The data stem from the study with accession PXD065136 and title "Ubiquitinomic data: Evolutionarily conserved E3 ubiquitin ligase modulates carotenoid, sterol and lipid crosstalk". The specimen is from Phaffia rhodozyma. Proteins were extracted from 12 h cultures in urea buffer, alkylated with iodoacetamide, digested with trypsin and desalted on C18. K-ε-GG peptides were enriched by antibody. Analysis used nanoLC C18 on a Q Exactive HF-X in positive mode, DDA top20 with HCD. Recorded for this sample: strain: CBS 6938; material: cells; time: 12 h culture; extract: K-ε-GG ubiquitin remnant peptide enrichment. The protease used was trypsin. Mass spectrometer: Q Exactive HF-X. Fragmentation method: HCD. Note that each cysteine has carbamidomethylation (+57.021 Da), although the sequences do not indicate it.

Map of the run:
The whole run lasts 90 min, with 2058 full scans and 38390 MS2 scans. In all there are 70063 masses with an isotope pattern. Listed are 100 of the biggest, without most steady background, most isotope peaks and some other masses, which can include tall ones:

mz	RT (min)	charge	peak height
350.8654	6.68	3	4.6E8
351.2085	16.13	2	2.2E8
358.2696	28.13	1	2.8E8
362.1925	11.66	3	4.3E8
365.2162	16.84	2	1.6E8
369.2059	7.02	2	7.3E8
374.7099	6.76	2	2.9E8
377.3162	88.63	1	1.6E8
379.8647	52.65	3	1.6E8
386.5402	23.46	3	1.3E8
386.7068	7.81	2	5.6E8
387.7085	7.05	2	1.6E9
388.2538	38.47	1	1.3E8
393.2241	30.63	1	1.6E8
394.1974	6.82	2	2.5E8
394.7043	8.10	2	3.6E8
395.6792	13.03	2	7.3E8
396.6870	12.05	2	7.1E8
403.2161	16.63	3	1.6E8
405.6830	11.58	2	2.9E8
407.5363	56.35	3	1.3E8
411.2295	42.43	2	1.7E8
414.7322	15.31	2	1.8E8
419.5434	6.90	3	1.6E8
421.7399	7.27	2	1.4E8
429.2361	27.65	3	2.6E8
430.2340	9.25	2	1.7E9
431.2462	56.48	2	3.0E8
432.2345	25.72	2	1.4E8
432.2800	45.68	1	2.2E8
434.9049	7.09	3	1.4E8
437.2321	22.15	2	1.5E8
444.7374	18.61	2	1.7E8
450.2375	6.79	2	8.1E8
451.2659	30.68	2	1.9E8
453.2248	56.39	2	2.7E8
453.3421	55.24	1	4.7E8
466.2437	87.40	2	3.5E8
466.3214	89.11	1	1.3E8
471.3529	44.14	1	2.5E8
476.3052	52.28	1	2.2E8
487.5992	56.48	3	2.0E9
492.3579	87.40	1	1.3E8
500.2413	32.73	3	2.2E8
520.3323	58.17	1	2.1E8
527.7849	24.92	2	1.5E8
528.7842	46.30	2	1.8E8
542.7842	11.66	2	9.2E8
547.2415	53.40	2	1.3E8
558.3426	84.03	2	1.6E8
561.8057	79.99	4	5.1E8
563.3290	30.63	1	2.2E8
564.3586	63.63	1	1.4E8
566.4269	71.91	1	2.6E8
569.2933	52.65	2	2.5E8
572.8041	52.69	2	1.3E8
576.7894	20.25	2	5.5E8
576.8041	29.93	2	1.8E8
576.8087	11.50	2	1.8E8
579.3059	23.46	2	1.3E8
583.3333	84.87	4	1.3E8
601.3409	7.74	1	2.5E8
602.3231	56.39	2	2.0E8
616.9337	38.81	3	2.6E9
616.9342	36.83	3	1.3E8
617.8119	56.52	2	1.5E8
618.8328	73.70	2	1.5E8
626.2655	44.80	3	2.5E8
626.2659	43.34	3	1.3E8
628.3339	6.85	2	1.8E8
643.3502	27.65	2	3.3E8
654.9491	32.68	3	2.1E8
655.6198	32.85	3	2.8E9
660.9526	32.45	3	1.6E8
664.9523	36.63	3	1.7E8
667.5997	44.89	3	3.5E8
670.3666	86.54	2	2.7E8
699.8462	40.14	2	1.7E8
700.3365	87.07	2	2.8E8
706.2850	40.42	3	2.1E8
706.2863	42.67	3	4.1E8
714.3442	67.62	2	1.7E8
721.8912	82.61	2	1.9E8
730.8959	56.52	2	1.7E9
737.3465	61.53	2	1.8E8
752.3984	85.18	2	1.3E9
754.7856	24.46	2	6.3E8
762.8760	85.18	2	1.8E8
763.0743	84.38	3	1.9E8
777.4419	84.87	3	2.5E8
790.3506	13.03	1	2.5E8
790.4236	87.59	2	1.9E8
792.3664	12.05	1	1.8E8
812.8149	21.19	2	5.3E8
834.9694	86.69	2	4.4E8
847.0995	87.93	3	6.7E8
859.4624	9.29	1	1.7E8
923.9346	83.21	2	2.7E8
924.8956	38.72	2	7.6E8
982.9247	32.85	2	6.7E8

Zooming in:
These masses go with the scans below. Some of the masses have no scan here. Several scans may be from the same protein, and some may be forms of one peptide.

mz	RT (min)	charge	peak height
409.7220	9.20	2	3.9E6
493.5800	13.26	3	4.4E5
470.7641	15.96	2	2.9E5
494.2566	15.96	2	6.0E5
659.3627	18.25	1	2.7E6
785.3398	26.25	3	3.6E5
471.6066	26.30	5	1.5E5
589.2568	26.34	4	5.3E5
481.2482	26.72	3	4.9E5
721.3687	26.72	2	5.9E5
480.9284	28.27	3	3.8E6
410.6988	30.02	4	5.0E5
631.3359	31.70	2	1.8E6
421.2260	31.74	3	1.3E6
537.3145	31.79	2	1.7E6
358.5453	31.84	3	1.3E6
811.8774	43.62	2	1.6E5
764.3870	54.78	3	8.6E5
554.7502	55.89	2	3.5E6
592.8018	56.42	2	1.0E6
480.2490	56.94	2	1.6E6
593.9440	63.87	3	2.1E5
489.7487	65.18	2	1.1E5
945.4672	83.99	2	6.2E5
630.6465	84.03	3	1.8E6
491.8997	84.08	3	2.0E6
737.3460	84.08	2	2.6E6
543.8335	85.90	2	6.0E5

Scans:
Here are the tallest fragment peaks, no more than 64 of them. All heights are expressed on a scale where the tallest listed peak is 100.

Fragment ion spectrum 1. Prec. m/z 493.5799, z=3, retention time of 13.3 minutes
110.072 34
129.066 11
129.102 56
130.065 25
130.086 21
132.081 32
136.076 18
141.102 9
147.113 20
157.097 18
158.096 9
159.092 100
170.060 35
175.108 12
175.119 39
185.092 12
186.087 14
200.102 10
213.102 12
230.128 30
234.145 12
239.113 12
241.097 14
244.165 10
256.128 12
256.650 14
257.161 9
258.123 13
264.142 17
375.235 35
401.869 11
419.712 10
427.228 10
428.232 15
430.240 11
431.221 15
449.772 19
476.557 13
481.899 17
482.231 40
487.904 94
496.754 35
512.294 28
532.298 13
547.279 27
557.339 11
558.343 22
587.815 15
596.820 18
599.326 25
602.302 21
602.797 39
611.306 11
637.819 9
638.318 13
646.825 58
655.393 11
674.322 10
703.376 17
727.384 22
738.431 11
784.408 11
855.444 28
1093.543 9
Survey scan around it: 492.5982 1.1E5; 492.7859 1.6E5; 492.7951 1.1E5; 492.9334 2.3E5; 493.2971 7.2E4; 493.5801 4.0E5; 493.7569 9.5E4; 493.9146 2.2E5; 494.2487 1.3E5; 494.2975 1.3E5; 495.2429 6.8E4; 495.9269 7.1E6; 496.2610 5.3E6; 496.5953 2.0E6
Explained peaks: y1 175.119 | y3 375.235 | y4 512.294 | y4^2 256.650 | y5 599.326 | y6 727.384 | y7 855.444 | y8^2 496.754 | y9 1093.543 | y9^2 547.279 | y10^2 611.306 | y11^2 646.825 | b2 258.123 | y7-17^2 419.712 | y10-18^2 602.302 | y10-17^2 602.797 | y11-18^2 637.819 | y11-17^2 638.318 | a2 230.128 | precursor-17^3 487.904 | internal AQ 200.102 | internal TH 239.113 | imm H 110.072 | imm W 159.092
Possible identities:
- WAQTHQQSHSLR (prob. 0.99)
From: Vacuolar amino acid transporter 3 (A0A0F7SSQ0, Phaffia rhodozyma)

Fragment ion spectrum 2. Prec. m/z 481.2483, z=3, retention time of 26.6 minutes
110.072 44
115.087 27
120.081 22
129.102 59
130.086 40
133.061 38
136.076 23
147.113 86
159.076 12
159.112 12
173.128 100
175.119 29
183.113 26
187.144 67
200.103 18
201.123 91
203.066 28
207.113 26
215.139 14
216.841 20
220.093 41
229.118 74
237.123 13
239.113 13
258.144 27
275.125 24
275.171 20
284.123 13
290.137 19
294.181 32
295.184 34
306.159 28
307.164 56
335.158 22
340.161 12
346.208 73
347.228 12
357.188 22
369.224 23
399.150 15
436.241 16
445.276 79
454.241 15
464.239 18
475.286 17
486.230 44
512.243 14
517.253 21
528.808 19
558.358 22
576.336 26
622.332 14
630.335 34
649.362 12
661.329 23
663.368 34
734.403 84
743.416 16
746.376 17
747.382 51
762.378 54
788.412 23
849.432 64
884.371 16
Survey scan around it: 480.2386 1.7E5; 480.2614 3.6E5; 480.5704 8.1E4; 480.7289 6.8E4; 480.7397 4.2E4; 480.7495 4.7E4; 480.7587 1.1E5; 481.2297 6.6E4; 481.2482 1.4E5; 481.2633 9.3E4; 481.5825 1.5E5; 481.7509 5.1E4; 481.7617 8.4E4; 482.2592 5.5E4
Explained peaks: y1 147.113 | y2 275.171 | y3 346.208 | y4 445.276 | y5 558.358 | y7 788.412 | b2 357.188 | b3 486.230 | b7 884.371 | y1-18 129.102 | y1-17 130.086 | y2-17 258.144 | b2-17 340.161 | internal PAD 284.123 | internal PADD 399.150
Possible identities:
- NK(+114.04)EPADDLVAQK (prob. 0.99)
From: serine--tRNA ligase (A0A0F7SQZ0, Phaffia rhodozyma)

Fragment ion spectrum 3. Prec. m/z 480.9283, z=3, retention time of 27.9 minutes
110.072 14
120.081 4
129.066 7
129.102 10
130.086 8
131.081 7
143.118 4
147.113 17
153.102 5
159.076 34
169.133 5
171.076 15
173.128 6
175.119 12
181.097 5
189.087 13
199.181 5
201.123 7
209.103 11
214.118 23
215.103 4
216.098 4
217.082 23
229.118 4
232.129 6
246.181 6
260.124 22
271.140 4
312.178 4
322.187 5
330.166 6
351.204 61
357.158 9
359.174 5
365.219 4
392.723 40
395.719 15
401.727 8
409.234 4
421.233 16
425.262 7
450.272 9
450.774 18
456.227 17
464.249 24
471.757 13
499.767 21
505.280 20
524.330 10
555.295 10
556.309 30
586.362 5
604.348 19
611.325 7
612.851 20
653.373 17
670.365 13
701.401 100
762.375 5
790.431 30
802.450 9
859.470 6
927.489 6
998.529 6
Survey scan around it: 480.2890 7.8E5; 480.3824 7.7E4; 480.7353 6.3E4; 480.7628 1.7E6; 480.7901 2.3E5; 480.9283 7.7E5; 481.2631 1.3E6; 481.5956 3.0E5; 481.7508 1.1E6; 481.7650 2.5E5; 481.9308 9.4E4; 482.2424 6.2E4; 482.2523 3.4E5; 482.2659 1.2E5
Explained peaks: y1 175.119 | y2 312.178 | y3 425.262 | y4 524.330 | y5 653.373 | y6 790.431 | y6^2 395.719 | y7 927.489 | y7^2 464.249 | y8 998.529 | y8^2 499.767 | y9^2 556.309 | y10^2 612.851 | y11^2 670.365 | b2 217.082 | b3 330.166 | a2 189.087 | internal IAH 322.187 | imm H 110.072
Possible identities:
- TDIIAHHEVLHR (prob. 0.99)
From: serine--tRNA ligase (A0A0F7SQZ0, Phaffia rhodozyma)
Another precursor seems to contribute: TGTPVCVVK (2+), giving y1 147.113 | b2 159.076 | y2 246.181 | b3 260.124 | y4 505.280 | y5 604.348 | y6 701.401 | y7 802.450 | y8 859.470

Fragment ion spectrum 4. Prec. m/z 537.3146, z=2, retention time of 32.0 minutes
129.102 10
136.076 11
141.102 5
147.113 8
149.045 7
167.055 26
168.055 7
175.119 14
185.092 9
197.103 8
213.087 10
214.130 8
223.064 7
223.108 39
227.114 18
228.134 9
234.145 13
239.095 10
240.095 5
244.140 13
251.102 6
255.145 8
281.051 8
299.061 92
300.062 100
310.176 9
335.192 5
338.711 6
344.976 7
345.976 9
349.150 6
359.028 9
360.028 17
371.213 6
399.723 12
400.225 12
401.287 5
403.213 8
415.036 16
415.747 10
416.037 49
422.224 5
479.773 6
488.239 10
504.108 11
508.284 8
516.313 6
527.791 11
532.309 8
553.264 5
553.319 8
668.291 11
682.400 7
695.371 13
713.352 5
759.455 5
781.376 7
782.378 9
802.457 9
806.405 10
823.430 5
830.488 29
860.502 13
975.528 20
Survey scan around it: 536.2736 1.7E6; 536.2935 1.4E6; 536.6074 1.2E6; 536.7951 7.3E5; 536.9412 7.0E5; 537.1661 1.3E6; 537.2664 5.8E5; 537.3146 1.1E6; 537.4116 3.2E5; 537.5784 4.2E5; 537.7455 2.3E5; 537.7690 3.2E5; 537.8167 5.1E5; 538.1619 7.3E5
Explained peaks: y1 175.119 | y6^2 338.711 | y8 830.488 | y8^2 415.747 | b2 244.140 | b8 802.457 | y2-17 255.145 | b2-17 227.114
Possible identities:
- SRPGPPPLPR (prob. 0.90)
From: Succinate dehydrogenase assembly factor 4, mitochondrial (A0A0F7SIS3, Phaffia rhodozyma)

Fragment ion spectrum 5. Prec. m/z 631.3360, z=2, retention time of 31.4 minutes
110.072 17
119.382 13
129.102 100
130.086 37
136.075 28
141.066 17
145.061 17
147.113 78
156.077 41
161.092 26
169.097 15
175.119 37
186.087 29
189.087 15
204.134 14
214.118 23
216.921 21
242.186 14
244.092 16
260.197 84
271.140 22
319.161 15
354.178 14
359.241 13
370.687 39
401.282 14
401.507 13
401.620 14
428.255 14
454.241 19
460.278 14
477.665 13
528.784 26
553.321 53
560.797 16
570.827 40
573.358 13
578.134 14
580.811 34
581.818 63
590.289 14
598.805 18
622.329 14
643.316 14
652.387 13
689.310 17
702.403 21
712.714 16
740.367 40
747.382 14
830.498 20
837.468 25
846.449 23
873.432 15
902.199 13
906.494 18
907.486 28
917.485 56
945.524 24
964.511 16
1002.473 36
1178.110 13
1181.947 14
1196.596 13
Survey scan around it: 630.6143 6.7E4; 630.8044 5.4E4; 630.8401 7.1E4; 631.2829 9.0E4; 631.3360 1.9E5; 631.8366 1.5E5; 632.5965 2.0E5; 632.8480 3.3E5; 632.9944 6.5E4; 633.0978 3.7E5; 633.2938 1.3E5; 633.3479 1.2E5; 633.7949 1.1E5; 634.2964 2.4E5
Explained peaks: y1 147.113 | y2 260.197 | y4 460.278 | y5 573.358 | y6 702.403 | y7 830.498 | y8 945.524 | y10^2 580.811 | b2 189.087 | b6 689.310 | b8 873.432 | b9 1002.473 | y1-18 129.102 | y1-17 130.086 | y2-18 242.186 | y9-17^2 528.784 | a2 161.092 | precursor-18^2 622.329
Possible identities:
- TSQDKELAELK (prob. 0.99)
From: serine--tRNA ligase (A0A0F7SQZ0, Phaffia rhodozyma)

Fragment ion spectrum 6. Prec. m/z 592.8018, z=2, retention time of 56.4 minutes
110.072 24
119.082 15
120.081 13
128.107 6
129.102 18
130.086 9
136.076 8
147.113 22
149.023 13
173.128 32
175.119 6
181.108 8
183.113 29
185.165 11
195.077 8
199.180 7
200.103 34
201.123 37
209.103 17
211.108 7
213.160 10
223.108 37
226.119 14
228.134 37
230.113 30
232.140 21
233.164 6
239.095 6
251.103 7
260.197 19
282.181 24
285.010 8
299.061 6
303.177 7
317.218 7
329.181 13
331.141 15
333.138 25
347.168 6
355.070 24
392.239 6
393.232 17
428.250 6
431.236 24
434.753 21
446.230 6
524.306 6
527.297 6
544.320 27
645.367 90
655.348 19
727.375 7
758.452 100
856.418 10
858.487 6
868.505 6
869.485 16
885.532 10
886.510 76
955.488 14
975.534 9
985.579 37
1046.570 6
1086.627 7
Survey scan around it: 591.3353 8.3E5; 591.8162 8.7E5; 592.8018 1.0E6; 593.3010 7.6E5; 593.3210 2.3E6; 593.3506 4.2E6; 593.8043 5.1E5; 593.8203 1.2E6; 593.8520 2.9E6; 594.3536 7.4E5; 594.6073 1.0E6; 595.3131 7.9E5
Explained peaks: y1 147.113 | y6 727.375 | y7 856.418 | y8 955.488 | b2 230.113 | b3 329.181 | y1-18 129.102 | y1-17 130.086 | imm F 120.081
Possible identities:
- TQVESFAFQK (prob. 0.90)
From: DNA excision repair protein XPA/XPAC/RAD14 (A0A0F7SW35, Phaffia rhodozyma)

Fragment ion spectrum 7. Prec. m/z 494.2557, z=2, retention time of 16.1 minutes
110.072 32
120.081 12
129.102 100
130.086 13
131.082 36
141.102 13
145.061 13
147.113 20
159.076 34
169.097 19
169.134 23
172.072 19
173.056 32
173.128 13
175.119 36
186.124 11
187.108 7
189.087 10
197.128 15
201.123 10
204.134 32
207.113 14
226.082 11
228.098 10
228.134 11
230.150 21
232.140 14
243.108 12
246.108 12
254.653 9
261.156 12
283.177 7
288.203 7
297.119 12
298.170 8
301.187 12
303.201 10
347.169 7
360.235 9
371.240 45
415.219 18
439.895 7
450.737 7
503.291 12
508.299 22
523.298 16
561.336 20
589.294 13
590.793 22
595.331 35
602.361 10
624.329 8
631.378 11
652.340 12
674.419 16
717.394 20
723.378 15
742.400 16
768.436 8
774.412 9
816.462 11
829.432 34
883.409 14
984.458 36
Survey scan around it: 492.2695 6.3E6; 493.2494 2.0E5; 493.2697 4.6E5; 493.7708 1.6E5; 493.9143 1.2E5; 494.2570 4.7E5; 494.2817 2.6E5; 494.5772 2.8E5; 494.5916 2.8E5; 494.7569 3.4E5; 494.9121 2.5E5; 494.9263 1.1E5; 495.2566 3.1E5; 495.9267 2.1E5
Explained peaks: y1 175.119 | y3 371.240 | y4 508.299 | y4^2 254.653 | y5 595.331 | y5^2 298.170 | y6 742.400 | y7 829.432 | y7^2 415.219 | y8^2 450.737 | b2 159.076 | b3 246.108 | b3-18 228.098 | a2 131.082 | imm H 110.072 | imm F 120.081
Possible identities:
- SASFSHPVR (prob. 0.99)
From: Vacuolar amino acid transporter 3 (A0A0F7SSQ0, Phaffia rhodozyma)

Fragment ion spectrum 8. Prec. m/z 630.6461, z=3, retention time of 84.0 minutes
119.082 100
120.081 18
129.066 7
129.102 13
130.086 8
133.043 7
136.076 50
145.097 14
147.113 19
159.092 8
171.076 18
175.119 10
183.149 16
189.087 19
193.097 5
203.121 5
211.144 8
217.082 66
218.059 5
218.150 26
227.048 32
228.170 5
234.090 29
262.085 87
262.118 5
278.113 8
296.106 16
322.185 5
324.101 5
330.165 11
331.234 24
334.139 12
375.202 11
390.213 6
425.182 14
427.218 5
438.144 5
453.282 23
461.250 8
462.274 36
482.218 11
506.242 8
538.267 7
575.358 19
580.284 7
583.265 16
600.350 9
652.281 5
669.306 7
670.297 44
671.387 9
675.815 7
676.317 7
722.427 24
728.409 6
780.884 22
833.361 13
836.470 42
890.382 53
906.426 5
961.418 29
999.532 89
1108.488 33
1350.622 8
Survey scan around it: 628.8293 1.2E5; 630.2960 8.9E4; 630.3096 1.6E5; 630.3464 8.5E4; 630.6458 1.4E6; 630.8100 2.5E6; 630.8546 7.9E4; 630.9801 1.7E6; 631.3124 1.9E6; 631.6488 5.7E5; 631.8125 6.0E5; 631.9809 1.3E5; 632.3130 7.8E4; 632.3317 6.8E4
Explained peaks: y1 175.119 | y2 322.185 | y3 482.218 | y4 583.265 | y5 670.297 | y6 833.361 | y7 890.382 | y8 961.418 | y9 1108.488 | y10 1350.622 | y10^2 675.815 | y12^2 780.884 | b2 217.082 | b3 330.165 | b4 427.218 | y5-18 652.281 | a2 189.087 | internal PLK(+114.04) 453.282 | internal K(+114.04)FA 461.250 | internal PLK(+114.04)F 600.350 | internal PLK(+114.04)FA 671.387 | internal PLK(+114.04)FAG 728.409 | imm F 120.081 | imm C(cam) 133.043 | imm Y 136.076 | y10^2 iso1 676.317
Possible identities:
- TDLPLK(+114.04)FAGYSTCFR (prob. 0.99)
From: serine--tRNA ligase (A0A0F7SQZ0, Phaffia rhodozyma)
Another precursor seems to contribute: TCYNFIMLAK (2+), giving y1 147.113 | y2 218.150 | b2 262.085 | y3 331.234 | y4 462.274 | y5 575.358 | y6 722.427 | y7 836.470 | y8 999.532

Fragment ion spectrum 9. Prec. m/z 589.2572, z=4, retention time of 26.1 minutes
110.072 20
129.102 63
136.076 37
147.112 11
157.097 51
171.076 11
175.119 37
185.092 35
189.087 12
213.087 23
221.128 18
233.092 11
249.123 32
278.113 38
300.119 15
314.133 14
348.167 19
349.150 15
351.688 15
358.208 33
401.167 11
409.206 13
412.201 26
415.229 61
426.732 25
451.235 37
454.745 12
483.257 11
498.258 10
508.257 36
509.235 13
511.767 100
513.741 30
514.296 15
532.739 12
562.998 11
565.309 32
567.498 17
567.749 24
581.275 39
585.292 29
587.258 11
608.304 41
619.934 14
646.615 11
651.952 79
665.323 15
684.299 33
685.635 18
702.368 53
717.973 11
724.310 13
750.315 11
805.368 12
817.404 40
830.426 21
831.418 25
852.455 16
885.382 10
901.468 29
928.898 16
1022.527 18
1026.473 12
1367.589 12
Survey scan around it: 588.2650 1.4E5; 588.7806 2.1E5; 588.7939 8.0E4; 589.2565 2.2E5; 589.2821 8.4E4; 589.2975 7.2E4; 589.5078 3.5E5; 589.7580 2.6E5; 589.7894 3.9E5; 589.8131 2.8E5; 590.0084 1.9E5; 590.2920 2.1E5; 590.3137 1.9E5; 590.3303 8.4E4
Explained peaks: y1 175.119 | y3 498.258 | y4 585.292 | y6^2 412.201 | y11 1367.589 | y11^2 684.299 | y14^2 805.368 | y17^3 651.952 | y18^3 685.635 | y20^4 567.498 | b2 185.092 | b3 300.119 | b4 401.167 | a2 157.097 | internal PDT 314.133 | internal PSCGGK 587.258 | imm H 110.072 | y20^4 iso1 567.749
Possible identities:
- SPDTPSCGGKPTCADTHSWHR (prob. 0.90)
From: Protein CPL1-like domain-containing protein (A0A0F7SPT3, Phaffia rhodozyma)

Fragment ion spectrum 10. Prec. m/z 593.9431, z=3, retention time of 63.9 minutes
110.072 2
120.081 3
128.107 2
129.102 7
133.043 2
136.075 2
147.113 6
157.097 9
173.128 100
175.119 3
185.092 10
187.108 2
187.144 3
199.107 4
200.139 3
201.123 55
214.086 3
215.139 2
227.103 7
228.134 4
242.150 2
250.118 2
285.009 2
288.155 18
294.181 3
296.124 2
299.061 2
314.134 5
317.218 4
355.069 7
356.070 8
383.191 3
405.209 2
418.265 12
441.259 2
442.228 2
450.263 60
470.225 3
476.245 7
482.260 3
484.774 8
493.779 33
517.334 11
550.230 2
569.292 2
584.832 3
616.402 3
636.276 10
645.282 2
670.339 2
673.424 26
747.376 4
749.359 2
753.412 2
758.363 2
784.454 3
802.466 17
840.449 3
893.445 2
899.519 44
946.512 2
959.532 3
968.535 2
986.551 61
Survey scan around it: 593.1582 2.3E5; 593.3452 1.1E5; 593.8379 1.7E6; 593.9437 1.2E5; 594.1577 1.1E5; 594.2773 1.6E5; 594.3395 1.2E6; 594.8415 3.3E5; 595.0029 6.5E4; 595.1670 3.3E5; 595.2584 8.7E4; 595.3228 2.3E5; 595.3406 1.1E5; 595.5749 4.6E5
Explained peaks: y1 175.119 | y3 405.209 | y4 476.245 | y5 636.276 | y6 749.359 | b5 645.282 | b6 758.363 | a2 250.118 | imm H 110.072 | imm C(cam) 133.043 | imm Y 136.075
Possible identities:
- NYVHMLN(+0.98)GTLCATER (prob. 0.65)
From: serine--tRNA ligase (A0A0F7SQZ0, Phaffia rhodozyma), if the peptide is right

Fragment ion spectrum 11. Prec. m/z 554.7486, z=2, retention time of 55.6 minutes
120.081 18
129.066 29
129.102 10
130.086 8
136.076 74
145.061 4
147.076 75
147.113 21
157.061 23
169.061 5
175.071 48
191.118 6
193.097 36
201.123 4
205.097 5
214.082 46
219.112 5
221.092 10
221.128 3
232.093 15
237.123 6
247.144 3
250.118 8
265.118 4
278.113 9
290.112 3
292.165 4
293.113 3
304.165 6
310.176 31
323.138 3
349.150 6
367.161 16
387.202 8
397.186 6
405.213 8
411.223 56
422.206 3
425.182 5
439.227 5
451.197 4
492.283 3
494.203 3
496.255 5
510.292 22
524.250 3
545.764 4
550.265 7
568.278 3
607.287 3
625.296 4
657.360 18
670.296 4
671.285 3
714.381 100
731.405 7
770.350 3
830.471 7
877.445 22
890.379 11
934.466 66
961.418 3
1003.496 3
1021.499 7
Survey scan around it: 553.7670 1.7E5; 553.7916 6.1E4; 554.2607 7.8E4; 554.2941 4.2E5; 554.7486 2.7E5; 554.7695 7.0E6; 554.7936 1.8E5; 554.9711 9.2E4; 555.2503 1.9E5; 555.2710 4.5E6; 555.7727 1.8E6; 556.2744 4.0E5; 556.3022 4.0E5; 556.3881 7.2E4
Against scan 8, this peptide measures about 781.43 Da lighter. Recurring here: that scan's y5, y7 and y8.
Explained peaks: y5 670.296 | y7 890.379 | y8 961.418 | b2 219.112 | a2 191.118 | imm F 120.081 | imm Y 136.076
Possible identities:
- FAGYSTCFR (prob. 0.90)
From: serine--tRNA ligase (A0A0F7SQZ0, Phaffia rhodozyma)
Another precursor seems to contribute: SSGYGFVTYK (2+), giving y1 147.113 | b2 175.071 | b3 232.093 | y2 310.176 | y3 411.223 | y4 510.292 | y5 657.360 | y6 714.381 | y7 877.445 | y8 934.466 | y9 1021.499

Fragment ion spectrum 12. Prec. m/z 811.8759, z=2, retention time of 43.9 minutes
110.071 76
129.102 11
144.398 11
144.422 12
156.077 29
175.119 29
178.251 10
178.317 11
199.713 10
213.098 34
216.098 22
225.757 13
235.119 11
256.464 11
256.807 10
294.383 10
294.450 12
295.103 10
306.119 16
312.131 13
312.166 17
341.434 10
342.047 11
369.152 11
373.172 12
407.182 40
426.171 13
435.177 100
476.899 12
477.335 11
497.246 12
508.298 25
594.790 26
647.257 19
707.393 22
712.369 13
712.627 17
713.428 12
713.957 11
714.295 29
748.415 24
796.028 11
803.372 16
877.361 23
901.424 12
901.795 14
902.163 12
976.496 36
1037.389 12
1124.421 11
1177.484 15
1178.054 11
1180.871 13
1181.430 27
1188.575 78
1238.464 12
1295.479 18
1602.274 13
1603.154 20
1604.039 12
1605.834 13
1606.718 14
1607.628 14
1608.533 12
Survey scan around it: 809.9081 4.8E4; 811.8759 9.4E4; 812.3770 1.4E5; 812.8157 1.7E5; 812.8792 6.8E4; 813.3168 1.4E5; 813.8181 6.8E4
Explained peaks: y1 175.119 | y4 508.298 | y6 707.393 | y9 976.496 | y11 1188.575 | y11^2 594.790 | b3 435.177 | b5 647.257 | a3 407.182 | imm H 110.071
Possible identities:
- (-17.03)-QWHPDGPDAQPVHR (prob. 0.90)
From: serine--tRNA ligase (A0A0F7SQZ0, Phaffia rhodozyma)

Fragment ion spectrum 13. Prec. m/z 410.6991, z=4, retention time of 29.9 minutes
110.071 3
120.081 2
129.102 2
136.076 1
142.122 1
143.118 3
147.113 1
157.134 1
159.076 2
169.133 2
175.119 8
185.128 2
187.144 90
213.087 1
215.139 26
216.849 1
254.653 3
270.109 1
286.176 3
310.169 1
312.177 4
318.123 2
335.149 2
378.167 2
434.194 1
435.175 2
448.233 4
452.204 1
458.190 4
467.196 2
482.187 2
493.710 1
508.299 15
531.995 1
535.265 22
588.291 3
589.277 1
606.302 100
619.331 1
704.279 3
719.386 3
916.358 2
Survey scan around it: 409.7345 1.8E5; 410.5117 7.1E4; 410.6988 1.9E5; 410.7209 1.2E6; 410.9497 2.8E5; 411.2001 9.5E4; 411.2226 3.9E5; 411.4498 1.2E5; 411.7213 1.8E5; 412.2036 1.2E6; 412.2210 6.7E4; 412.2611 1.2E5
Compared with scan 12, the neutral mass is about 17.03 Da heavier. Recurring here: scan 12's y1 and y4. Moved by the same mass: scan 12's b3 to 452.204.
Explained peaks: y1 175.119 | y2 312.177 | y4 508.299 | y4^2 254.653 | b3 452.204 | b8^2 467.196 | y5-17 619.331 | y5-17^2 310.169 | b3-18 434.194 | b3-17 435.175 | b6-17 704.279 | b8-17 916.358 | b8-18^2 458.190 | b9-18^2 493.710 | imm H 110.071
Possible identities:
- QWHPDGPDAQPVHR (prob. 0.90)
From: serine--tRNA ligase (A0A0F7SQZ0, Phaffia rhodozyma)

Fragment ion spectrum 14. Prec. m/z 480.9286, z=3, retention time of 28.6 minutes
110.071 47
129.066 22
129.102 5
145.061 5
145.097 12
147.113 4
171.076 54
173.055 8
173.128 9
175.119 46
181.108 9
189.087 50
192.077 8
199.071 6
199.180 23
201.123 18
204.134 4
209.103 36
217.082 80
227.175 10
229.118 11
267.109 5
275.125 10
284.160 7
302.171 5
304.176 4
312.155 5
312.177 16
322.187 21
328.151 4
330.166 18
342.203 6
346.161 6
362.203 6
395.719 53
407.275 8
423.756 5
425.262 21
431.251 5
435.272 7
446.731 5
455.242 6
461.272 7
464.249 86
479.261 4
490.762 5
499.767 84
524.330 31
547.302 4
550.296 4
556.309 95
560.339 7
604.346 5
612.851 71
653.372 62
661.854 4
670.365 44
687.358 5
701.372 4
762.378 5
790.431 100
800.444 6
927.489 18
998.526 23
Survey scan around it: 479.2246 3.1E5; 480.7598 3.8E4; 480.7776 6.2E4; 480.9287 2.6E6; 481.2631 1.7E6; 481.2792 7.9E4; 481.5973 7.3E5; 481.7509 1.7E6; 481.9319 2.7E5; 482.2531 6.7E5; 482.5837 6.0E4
Same precursor as scan 3. The peaks in common include that scan's y6^2, y7, y7^2, y8, y8^2, y9^2, y10^2 and y11^2.
Explained peaks: y1 175.119 | y2 312.177 | y3 425.262 | y4 524.330 | y5 653.372 | y6 790.431 | y6^2 395.719 | y7 927.489 | y7^2 464.249 | y8 998.526 | y8^2 499.767 | y9^2 556.309 | y10^2 612.851 | y11^2 670.365 | b2 217.082 | b3 330.166 | y7-18^2 455.242 | y8-18^2 490.762 | y9-18^2 547.302 | y11-17^2 661.854 | b2-18 199.071 | b3-18 312.155 | a2 189.087 | a3 302.171 | internal AH-28 181.108 | internal II-28 199.180 | internal DI-28 201.123 | internal AH 209.103 | internal II 227.175 | internal DI 229.118 | internal HE 267.109 | internal HH 275.125 | internal IAH 322.187 | internal DII 342.203 | internal AHH 346.161 | internal IIAH 435.272 | internal HEVL 479.261 | imm H 110.071
Possible identities:
- TDIIAHHEVLHR (prob. 0.99)
From: serine--tRNA ligase (A0A0F7SQZ0, Phaffia rhodozyma)

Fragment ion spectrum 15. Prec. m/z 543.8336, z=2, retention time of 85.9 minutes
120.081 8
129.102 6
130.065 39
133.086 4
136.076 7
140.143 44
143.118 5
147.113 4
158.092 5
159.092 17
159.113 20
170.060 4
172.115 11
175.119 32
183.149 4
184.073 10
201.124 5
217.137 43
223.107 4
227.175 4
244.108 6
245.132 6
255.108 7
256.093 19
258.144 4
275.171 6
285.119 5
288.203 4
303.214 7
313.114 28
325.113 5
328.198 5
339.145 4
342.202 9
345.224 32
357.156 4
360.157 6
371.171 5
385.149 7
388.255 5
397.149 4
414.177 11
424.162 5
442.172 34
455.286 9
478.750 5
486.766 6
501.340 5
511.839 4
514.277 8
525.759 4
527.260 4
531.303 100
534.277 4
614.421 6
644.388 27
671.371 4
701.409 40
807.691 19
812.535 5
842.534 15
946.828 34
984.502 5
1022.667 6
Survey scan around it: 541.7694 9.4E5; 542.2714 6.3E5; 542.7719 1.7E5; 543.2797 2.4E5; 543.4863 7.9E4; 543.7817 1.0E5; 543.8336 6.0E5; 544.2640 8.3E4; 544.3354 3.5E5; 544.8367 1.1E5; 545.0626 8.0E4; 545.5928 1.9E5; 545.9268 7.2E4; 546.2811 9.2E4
Explained peaks: y1 147.113 | y2 275.171 | y3 388.255 | y4 501.340 | y5 614.421 | y7 842.534 | b2 245.132 | b3 360.157 | y1-18 129.102 | y2-17 258.144 | a2 217.137
Possible identities:
- MIDIILLQK (prob. 0.90)
From: serine--tRNA ligase (A0A0F7SQZ0, Phaffia rhodozyma)

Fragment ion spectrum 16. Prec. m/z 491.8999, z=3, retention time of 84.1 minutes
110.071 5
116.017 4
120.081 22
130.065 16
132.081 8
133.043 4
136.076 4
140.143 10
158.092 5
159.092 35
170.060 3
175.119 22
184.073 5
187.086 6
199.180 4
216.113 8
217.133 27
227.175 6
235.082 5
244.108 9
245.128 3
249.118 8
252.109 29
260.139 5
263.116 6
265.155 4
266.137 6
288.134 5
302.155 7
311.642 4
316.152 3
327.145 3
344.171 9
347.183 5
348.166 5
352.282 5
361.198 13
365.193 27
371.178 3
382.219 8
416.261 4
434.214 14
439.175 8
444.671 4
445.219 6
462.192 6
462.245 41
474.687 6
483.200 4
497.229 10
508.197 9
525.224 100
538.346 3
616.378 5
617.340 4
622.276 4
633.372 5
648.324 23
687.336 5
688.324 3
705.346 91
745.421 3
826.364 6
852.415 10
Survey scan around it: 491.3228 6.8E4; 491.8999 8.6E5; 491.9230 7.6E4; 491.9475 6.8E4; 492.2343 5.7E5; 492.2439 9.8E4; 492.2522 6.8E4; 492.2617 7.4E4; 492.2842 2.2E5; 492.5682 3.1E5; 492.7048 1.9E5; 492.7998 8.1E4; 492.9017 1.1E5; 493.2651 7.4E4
Explained peaks: y1 175.119 | y2 361.198 | y3 462.245 | y4 648.324 | y5 705.346 | y6 852.415 | b2 252.109 | b3 365.193 | b4 525.224 | b4^2 263.116 | b5 622.276 | b5^2 311.642 | b7 826.364 | y1-17 158.092 | y2-17 344.171 | y3-17 445.219 | y4-17^2 316.152 | y5-18 687.336 | y5-17 688.324 | b2-17 235.082 | b3-18 347.183 | b3-17 348.166 | b4-17 508.197 | a4 497.229 | internal GW-28 216.113 | internal PF-28 217.133 | internal GW 244.108 | internal PF 245.128 | internal WT-28 260.139 | internal WT 288.134 | imm H 110.071 | imm F 120.081 | imm C(cam) 133.043 | imm W 159.092
Possible identities:
- NHLCPFGWTWR (prob. 0.99)
From: Protein CPL1-like domain-containing protein (A0A0F7SPT3, Phaffia rhodozyma)

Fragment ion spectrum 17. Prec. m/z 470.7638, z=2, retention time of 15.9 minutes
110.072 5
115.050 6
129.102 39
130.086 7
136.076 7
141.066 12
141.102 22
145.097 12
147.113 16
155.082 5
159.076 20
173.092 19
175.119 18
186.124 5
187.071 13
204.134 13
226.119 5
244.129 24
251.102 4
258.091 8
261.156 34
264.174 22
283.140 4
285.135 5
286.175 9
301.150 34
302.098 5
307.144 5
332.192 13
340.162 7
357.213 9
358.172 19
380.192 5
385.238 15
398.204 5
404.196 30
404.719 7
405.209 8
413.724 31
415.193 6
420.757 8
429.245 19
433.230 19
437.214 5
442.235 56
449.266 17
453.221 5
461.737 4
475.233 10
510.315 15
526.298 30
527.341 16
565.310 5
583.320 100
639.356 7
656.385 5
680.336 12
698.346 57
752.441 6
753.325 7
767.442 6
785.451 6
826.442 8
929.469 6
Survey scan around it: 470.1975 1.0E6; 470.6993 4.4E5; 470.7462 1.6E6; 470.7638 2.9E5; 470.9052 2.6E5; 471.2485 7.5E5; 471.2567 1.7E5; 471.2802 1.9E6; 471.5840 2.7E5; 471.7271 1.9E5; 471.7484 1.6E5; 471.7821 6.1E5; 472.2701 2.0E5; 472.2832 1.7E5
Explained peaks: y1 147.113 | b2 159.076 | y1-18 129.102 | y1-17 130.086 | b2-18 141.066 | imm H 110.072
Possible identities:
- TGGTGLHGLK (prob. 0.60)
From: CFA20 domain-containing protein (A0A0F7SLJ8, Phaffia rhodozyma), if the peptide is right
Another precursor seems to contribute: GEDYAPCK (2+), giving b2 187.071 | b3 302.098 | y2 307.144 | y3 404.196 | y4 475.233 | y6 753.325

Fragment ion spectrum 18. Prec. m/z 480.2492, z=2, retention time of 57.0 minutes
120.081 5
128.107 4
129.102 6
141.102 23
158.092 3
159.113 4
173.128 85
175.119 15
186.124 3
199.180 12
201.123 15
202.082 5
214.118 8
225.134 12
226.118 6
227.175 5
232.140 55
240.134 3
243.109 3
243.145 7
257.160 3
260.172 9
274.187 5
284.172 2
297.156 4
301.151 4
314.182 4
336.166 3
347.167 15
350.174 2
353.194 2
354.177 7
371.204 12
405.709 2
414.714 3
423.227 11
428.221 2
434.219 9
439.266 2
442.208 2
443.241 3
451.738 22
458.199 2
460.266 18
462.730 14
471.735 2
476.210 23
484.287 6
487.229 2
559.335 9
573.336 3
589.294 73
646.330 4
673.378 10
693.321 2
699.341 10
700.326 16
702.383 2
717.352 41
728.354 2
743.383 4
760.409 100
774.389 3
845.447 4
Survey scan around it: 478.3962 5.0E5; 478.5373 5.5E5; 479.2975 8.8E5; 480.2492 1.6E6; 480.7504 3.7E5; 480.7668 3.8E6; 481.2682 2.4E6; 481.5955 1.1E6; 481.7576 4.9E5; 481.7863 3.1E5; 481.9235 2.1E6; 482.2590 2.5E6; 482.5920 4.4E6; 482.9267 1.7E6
Explained peaks: y1 175.119 | y2 274.187 | y5 589.294 | y7 717.352 | b2 314.182 | b3 371.204 | b4 428.221 | y1-17 158.092 | y2-17 257.160 | y7-18 699.341 | y7-17 700.326 | y7-18^2 350.174 | b2-17 297.156 | b3-18 353.194 | b3-17 354.177 | precursor-17^2 471.735
Possible identities:
- K(+114.04)AGGEEVR (prob. 0.65)
Another precursor seems to contribute: SISNVWVR (2+), giving b2 201.123 | y3 460.266 | y4 559.335 | y5 673.378 | y6 760.409

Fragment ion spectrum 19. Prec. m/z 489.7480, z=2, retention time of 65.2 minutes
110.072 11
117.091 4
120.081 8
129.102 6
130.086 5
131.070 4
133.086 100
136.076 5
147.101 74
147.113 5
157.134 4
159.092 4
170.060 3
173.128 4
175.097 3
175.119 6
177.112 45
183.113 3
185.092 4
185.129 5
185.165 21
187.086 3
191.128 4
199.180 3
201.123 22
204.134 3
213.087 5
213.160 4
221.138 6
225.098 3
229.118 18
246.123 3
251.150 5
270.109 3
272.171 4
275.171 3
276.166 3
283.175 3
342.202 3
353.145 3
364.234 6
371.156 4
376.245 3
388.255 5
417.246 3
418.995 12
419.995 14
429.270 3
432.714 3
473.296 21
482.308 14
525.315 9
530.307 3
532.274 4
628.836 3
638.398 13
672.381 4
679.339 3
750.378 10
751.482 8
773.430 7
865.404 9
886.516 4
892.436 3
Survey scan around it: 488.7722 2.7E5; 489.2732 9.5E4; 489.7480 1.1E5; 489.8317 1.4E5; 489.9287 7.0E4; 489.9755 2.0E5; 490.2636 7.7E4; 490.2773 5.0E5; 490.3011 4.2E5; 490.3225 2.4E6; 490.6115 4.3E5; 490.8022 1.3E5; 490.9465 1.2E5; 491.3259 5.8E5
Explained peaks: y1 175.119 | y3 417.246 | y4 532.274 | y5 679.339 | y6 750.378 | y7 865.404 | b2 229.118 | a2 201.123 | imm F 120.081
Possible identities:
- IDAFDLER (prob. 0.90)
From: serine--tRNA ligase (A0A0F7SQZ0, Phaffia rhodozyma)
Another precursor seems to contribute: DLILHLAGK (2+), giving y1 147.113 | y2 204.134 | y3 275.171 | b3 342.202 | y4 388.255 | y5 525.315 | y6 638.398 | y7 751.482

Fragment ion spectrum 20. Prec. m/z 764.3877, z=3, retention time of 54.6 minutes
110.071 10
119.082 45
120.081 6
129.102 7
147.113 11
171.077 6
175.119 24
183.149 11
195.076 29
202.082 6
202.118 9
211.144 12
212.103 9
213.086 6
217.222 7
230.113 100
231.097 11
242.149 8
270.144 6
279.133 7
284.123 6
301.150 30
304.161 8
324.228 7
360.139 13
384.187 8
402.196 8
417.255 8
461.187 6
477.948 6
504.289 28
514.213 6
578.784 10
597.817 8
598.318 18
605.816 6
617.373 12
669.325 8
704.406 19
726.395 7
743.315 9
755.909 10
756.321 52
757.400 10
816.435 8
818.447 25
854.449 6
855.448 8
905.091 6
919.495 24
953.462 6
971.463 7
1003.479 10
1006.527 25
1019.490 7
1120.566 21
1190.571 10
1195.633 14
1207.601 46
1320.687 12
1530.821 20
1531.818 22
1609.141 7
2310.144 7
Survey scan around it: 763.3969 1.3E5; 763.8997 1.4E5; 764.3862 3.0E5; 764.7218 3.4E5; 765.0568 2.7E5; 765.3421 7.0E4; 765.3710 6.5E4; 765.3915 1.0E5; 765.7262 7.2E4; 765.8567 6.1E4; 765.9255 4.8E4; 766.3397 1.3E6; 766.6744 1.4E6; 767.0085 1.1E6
Explained peaks: y1 175.119 | y2 417.255 | y3 504.289 | y4 617.373 | y5 704.406 | y6 818.447 | y7 919.495 | y8 1006.527 | y9 1120.566 | y10 1207.601 | y11 1320.687 | y13 1530.821 | y14^2 816.435 | b2 230.113 | b3 301.150 | b4 402.196 | b9 971.463 | y10-17 1190.571 | y13-17^2 757.400 | b2-18 212.103 | b2-17 213.086 | b3-17 284.123 | b4-18 384.187 | b5-17 514.213 | b7-18 743.315 | b9-18 953.462 | a2 202.118 | internal PL-28 183.149 | internal SN 202.082 | internal PL 211.144 | internal TE 231.097 | internal PLL 324.228 | internal TEE 360.139 | internal TEET 461.187 | y13 iso1 1531.818
Possible identities:
- TQATEETPLLSNSTNSLSK(+114.04)R (prob. 0.99)
From: Vacuolar amino acid transporter 3 (A0A0F7SSQ0, Phaffia rhodozyma)

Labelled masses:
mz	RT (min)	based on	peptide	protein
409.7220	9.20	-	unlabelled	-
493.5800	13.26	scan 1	WAQTHQQSHSLR	Vacuolar amino acid transporter 3 (A0A0F7SSQ0)
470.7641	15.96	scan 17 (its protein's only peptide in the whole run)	TGGTGLHGLK (uncertain)	CFA20 domain-containing protein (A0A0F7SLJ8), if the peptide is right (rests on one peptide)
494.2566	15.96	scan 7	SASFSHPVR	Vacuolar amino acid transporter 3 (A0A0F7SSQ0)
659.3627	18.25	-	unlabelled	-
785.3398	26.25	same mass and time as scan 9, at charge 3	SPDTPSCGGKPTCADTHSWHR	Protein CPL1-like domain-containing protein (A0A0F7SPT3)
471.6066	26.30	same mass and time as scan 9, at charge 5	SPDTPSCGGKPTCADTHSWHR	Protein CPL1-like domain-containing protein (A0A0F7SPT3)
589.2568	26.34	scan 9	SPDTPSCGGKPTCADTHSWHR	Protein CPL1-like domain-containing protein (A0A0F7SPT3)
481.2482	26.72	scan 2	NK(+114.04)EPADDLVAQK	serine--tRNA ligase (A0A0F7SQZ0)
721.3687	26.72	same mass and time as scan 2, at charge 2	NK(+114.04)EPADDLVAQK	serine--tRNA ligase (A0A0F7SQZ0)
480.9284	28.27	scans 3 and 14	TDIIAHHEVLHR	serine--tRNA ligase (A0A0F7SQZ0)
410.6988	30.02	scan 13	QWHPDGPDAQPVHR	serine--tRNA ligase (A0A0F7SQZ0)
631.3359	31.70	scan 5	TSQDKELAELK	serine--tRNA ligase (A0A0F7SQZ0)
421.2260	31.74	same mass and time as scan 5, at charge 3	TSQDKELAELK	serine--tRNA ligase (A0A0F7SQZ0)
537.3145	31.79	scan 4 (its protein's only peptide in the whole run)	SRPGPPPLPR	Succinate dehydrogenase assembly factor 4, mitochondrial (A0A0F7SIS3) (rests on one peptide)
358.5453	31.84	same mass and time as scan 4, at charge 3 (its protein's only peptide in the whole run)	SRPGPPPLPR	Succinate dehydrogenase assembly factor 4, mitochondrial (A0A0F7SIS3) (rests on one peptide)
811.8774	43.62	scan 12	(-17.03)-QWHPDGPDAQPVHR	serine--tRNA ligase (A0A0F7SQZ0)
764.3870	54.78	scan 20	TQATEETPLLSNSTNSLSK(+114.04)R	Vacuolar amino acid transporter 3 (A0A0F7SSQ0)
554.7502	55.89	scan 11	FAGYSTCFR	serine--tRNA ligase (A0A0F7SQZ0)
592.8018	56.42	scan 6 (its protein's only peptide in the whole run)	TQVESFAFQK	DNA excision repair protein XPA/XPAC/RAD14 (A0A0F7SW35) (rests on one peptide)
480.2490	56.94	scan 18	K(+114.04)AGGEEVR (uncertain)	-
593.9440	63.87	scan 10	NYVHMLN(+0.98)GTLCATER (uncertain)	serine--tRNA ligase (A0A0F7SQZ0), if the peptide is right
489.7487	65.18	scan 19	IDAFDLER	serine--tRNA ligase (A0A0F7SQZ0)
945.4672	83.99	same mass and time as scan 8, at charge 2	TDLPLK(+114.04)FAGYSTCFR	serine--tRNA ligase (A0A0F7SQZ0)
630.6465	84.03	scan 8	TDLPLK(+114.04)FAGYSTCFR	serine--tRNA ligase (A0A0F7SQZ0)
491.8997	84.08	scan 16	NHLCPFGWTWR	Protein CPL1-like domain-containing protein (A0A0F7SPT3)
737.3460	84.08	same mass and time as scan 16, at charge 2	NHLCPFGWTWR	Protein CPL1-like domain-containing protein (A0A0F7SPT3)
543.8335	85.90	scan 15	MIDIILLQK	serine--tRNA ligase (A0A0F7SQZ0)

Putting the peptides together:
- Scans 1, 7 and 20: 3 peptides of Vacuolar amino acid transporter 3 (A0A0F7SSQ0, Phaffia rhodozyma). These scans cover residues 232-243, 247-255 and 331-350 of its 757 residues.
- Scans 2, 3, 5, 8, 11, 12, 13, 14, 15 and 19: 8 peptides of serine--tRNA ligase (A0A0F7SQZ0, Phaffia rhodozyma). These scans cover residues 1-9, 69-91, 130-163 and 260-274 of its 456 residues. Scan 10 may belong here too.
- Scans 9 and 16: 2 peptides of Protein CPL1-like domain-containing protein (A0A0F7SPT3, Phaffia rhodozyma). These scans cover residues 100-110 and 122-142 of its 246 residues.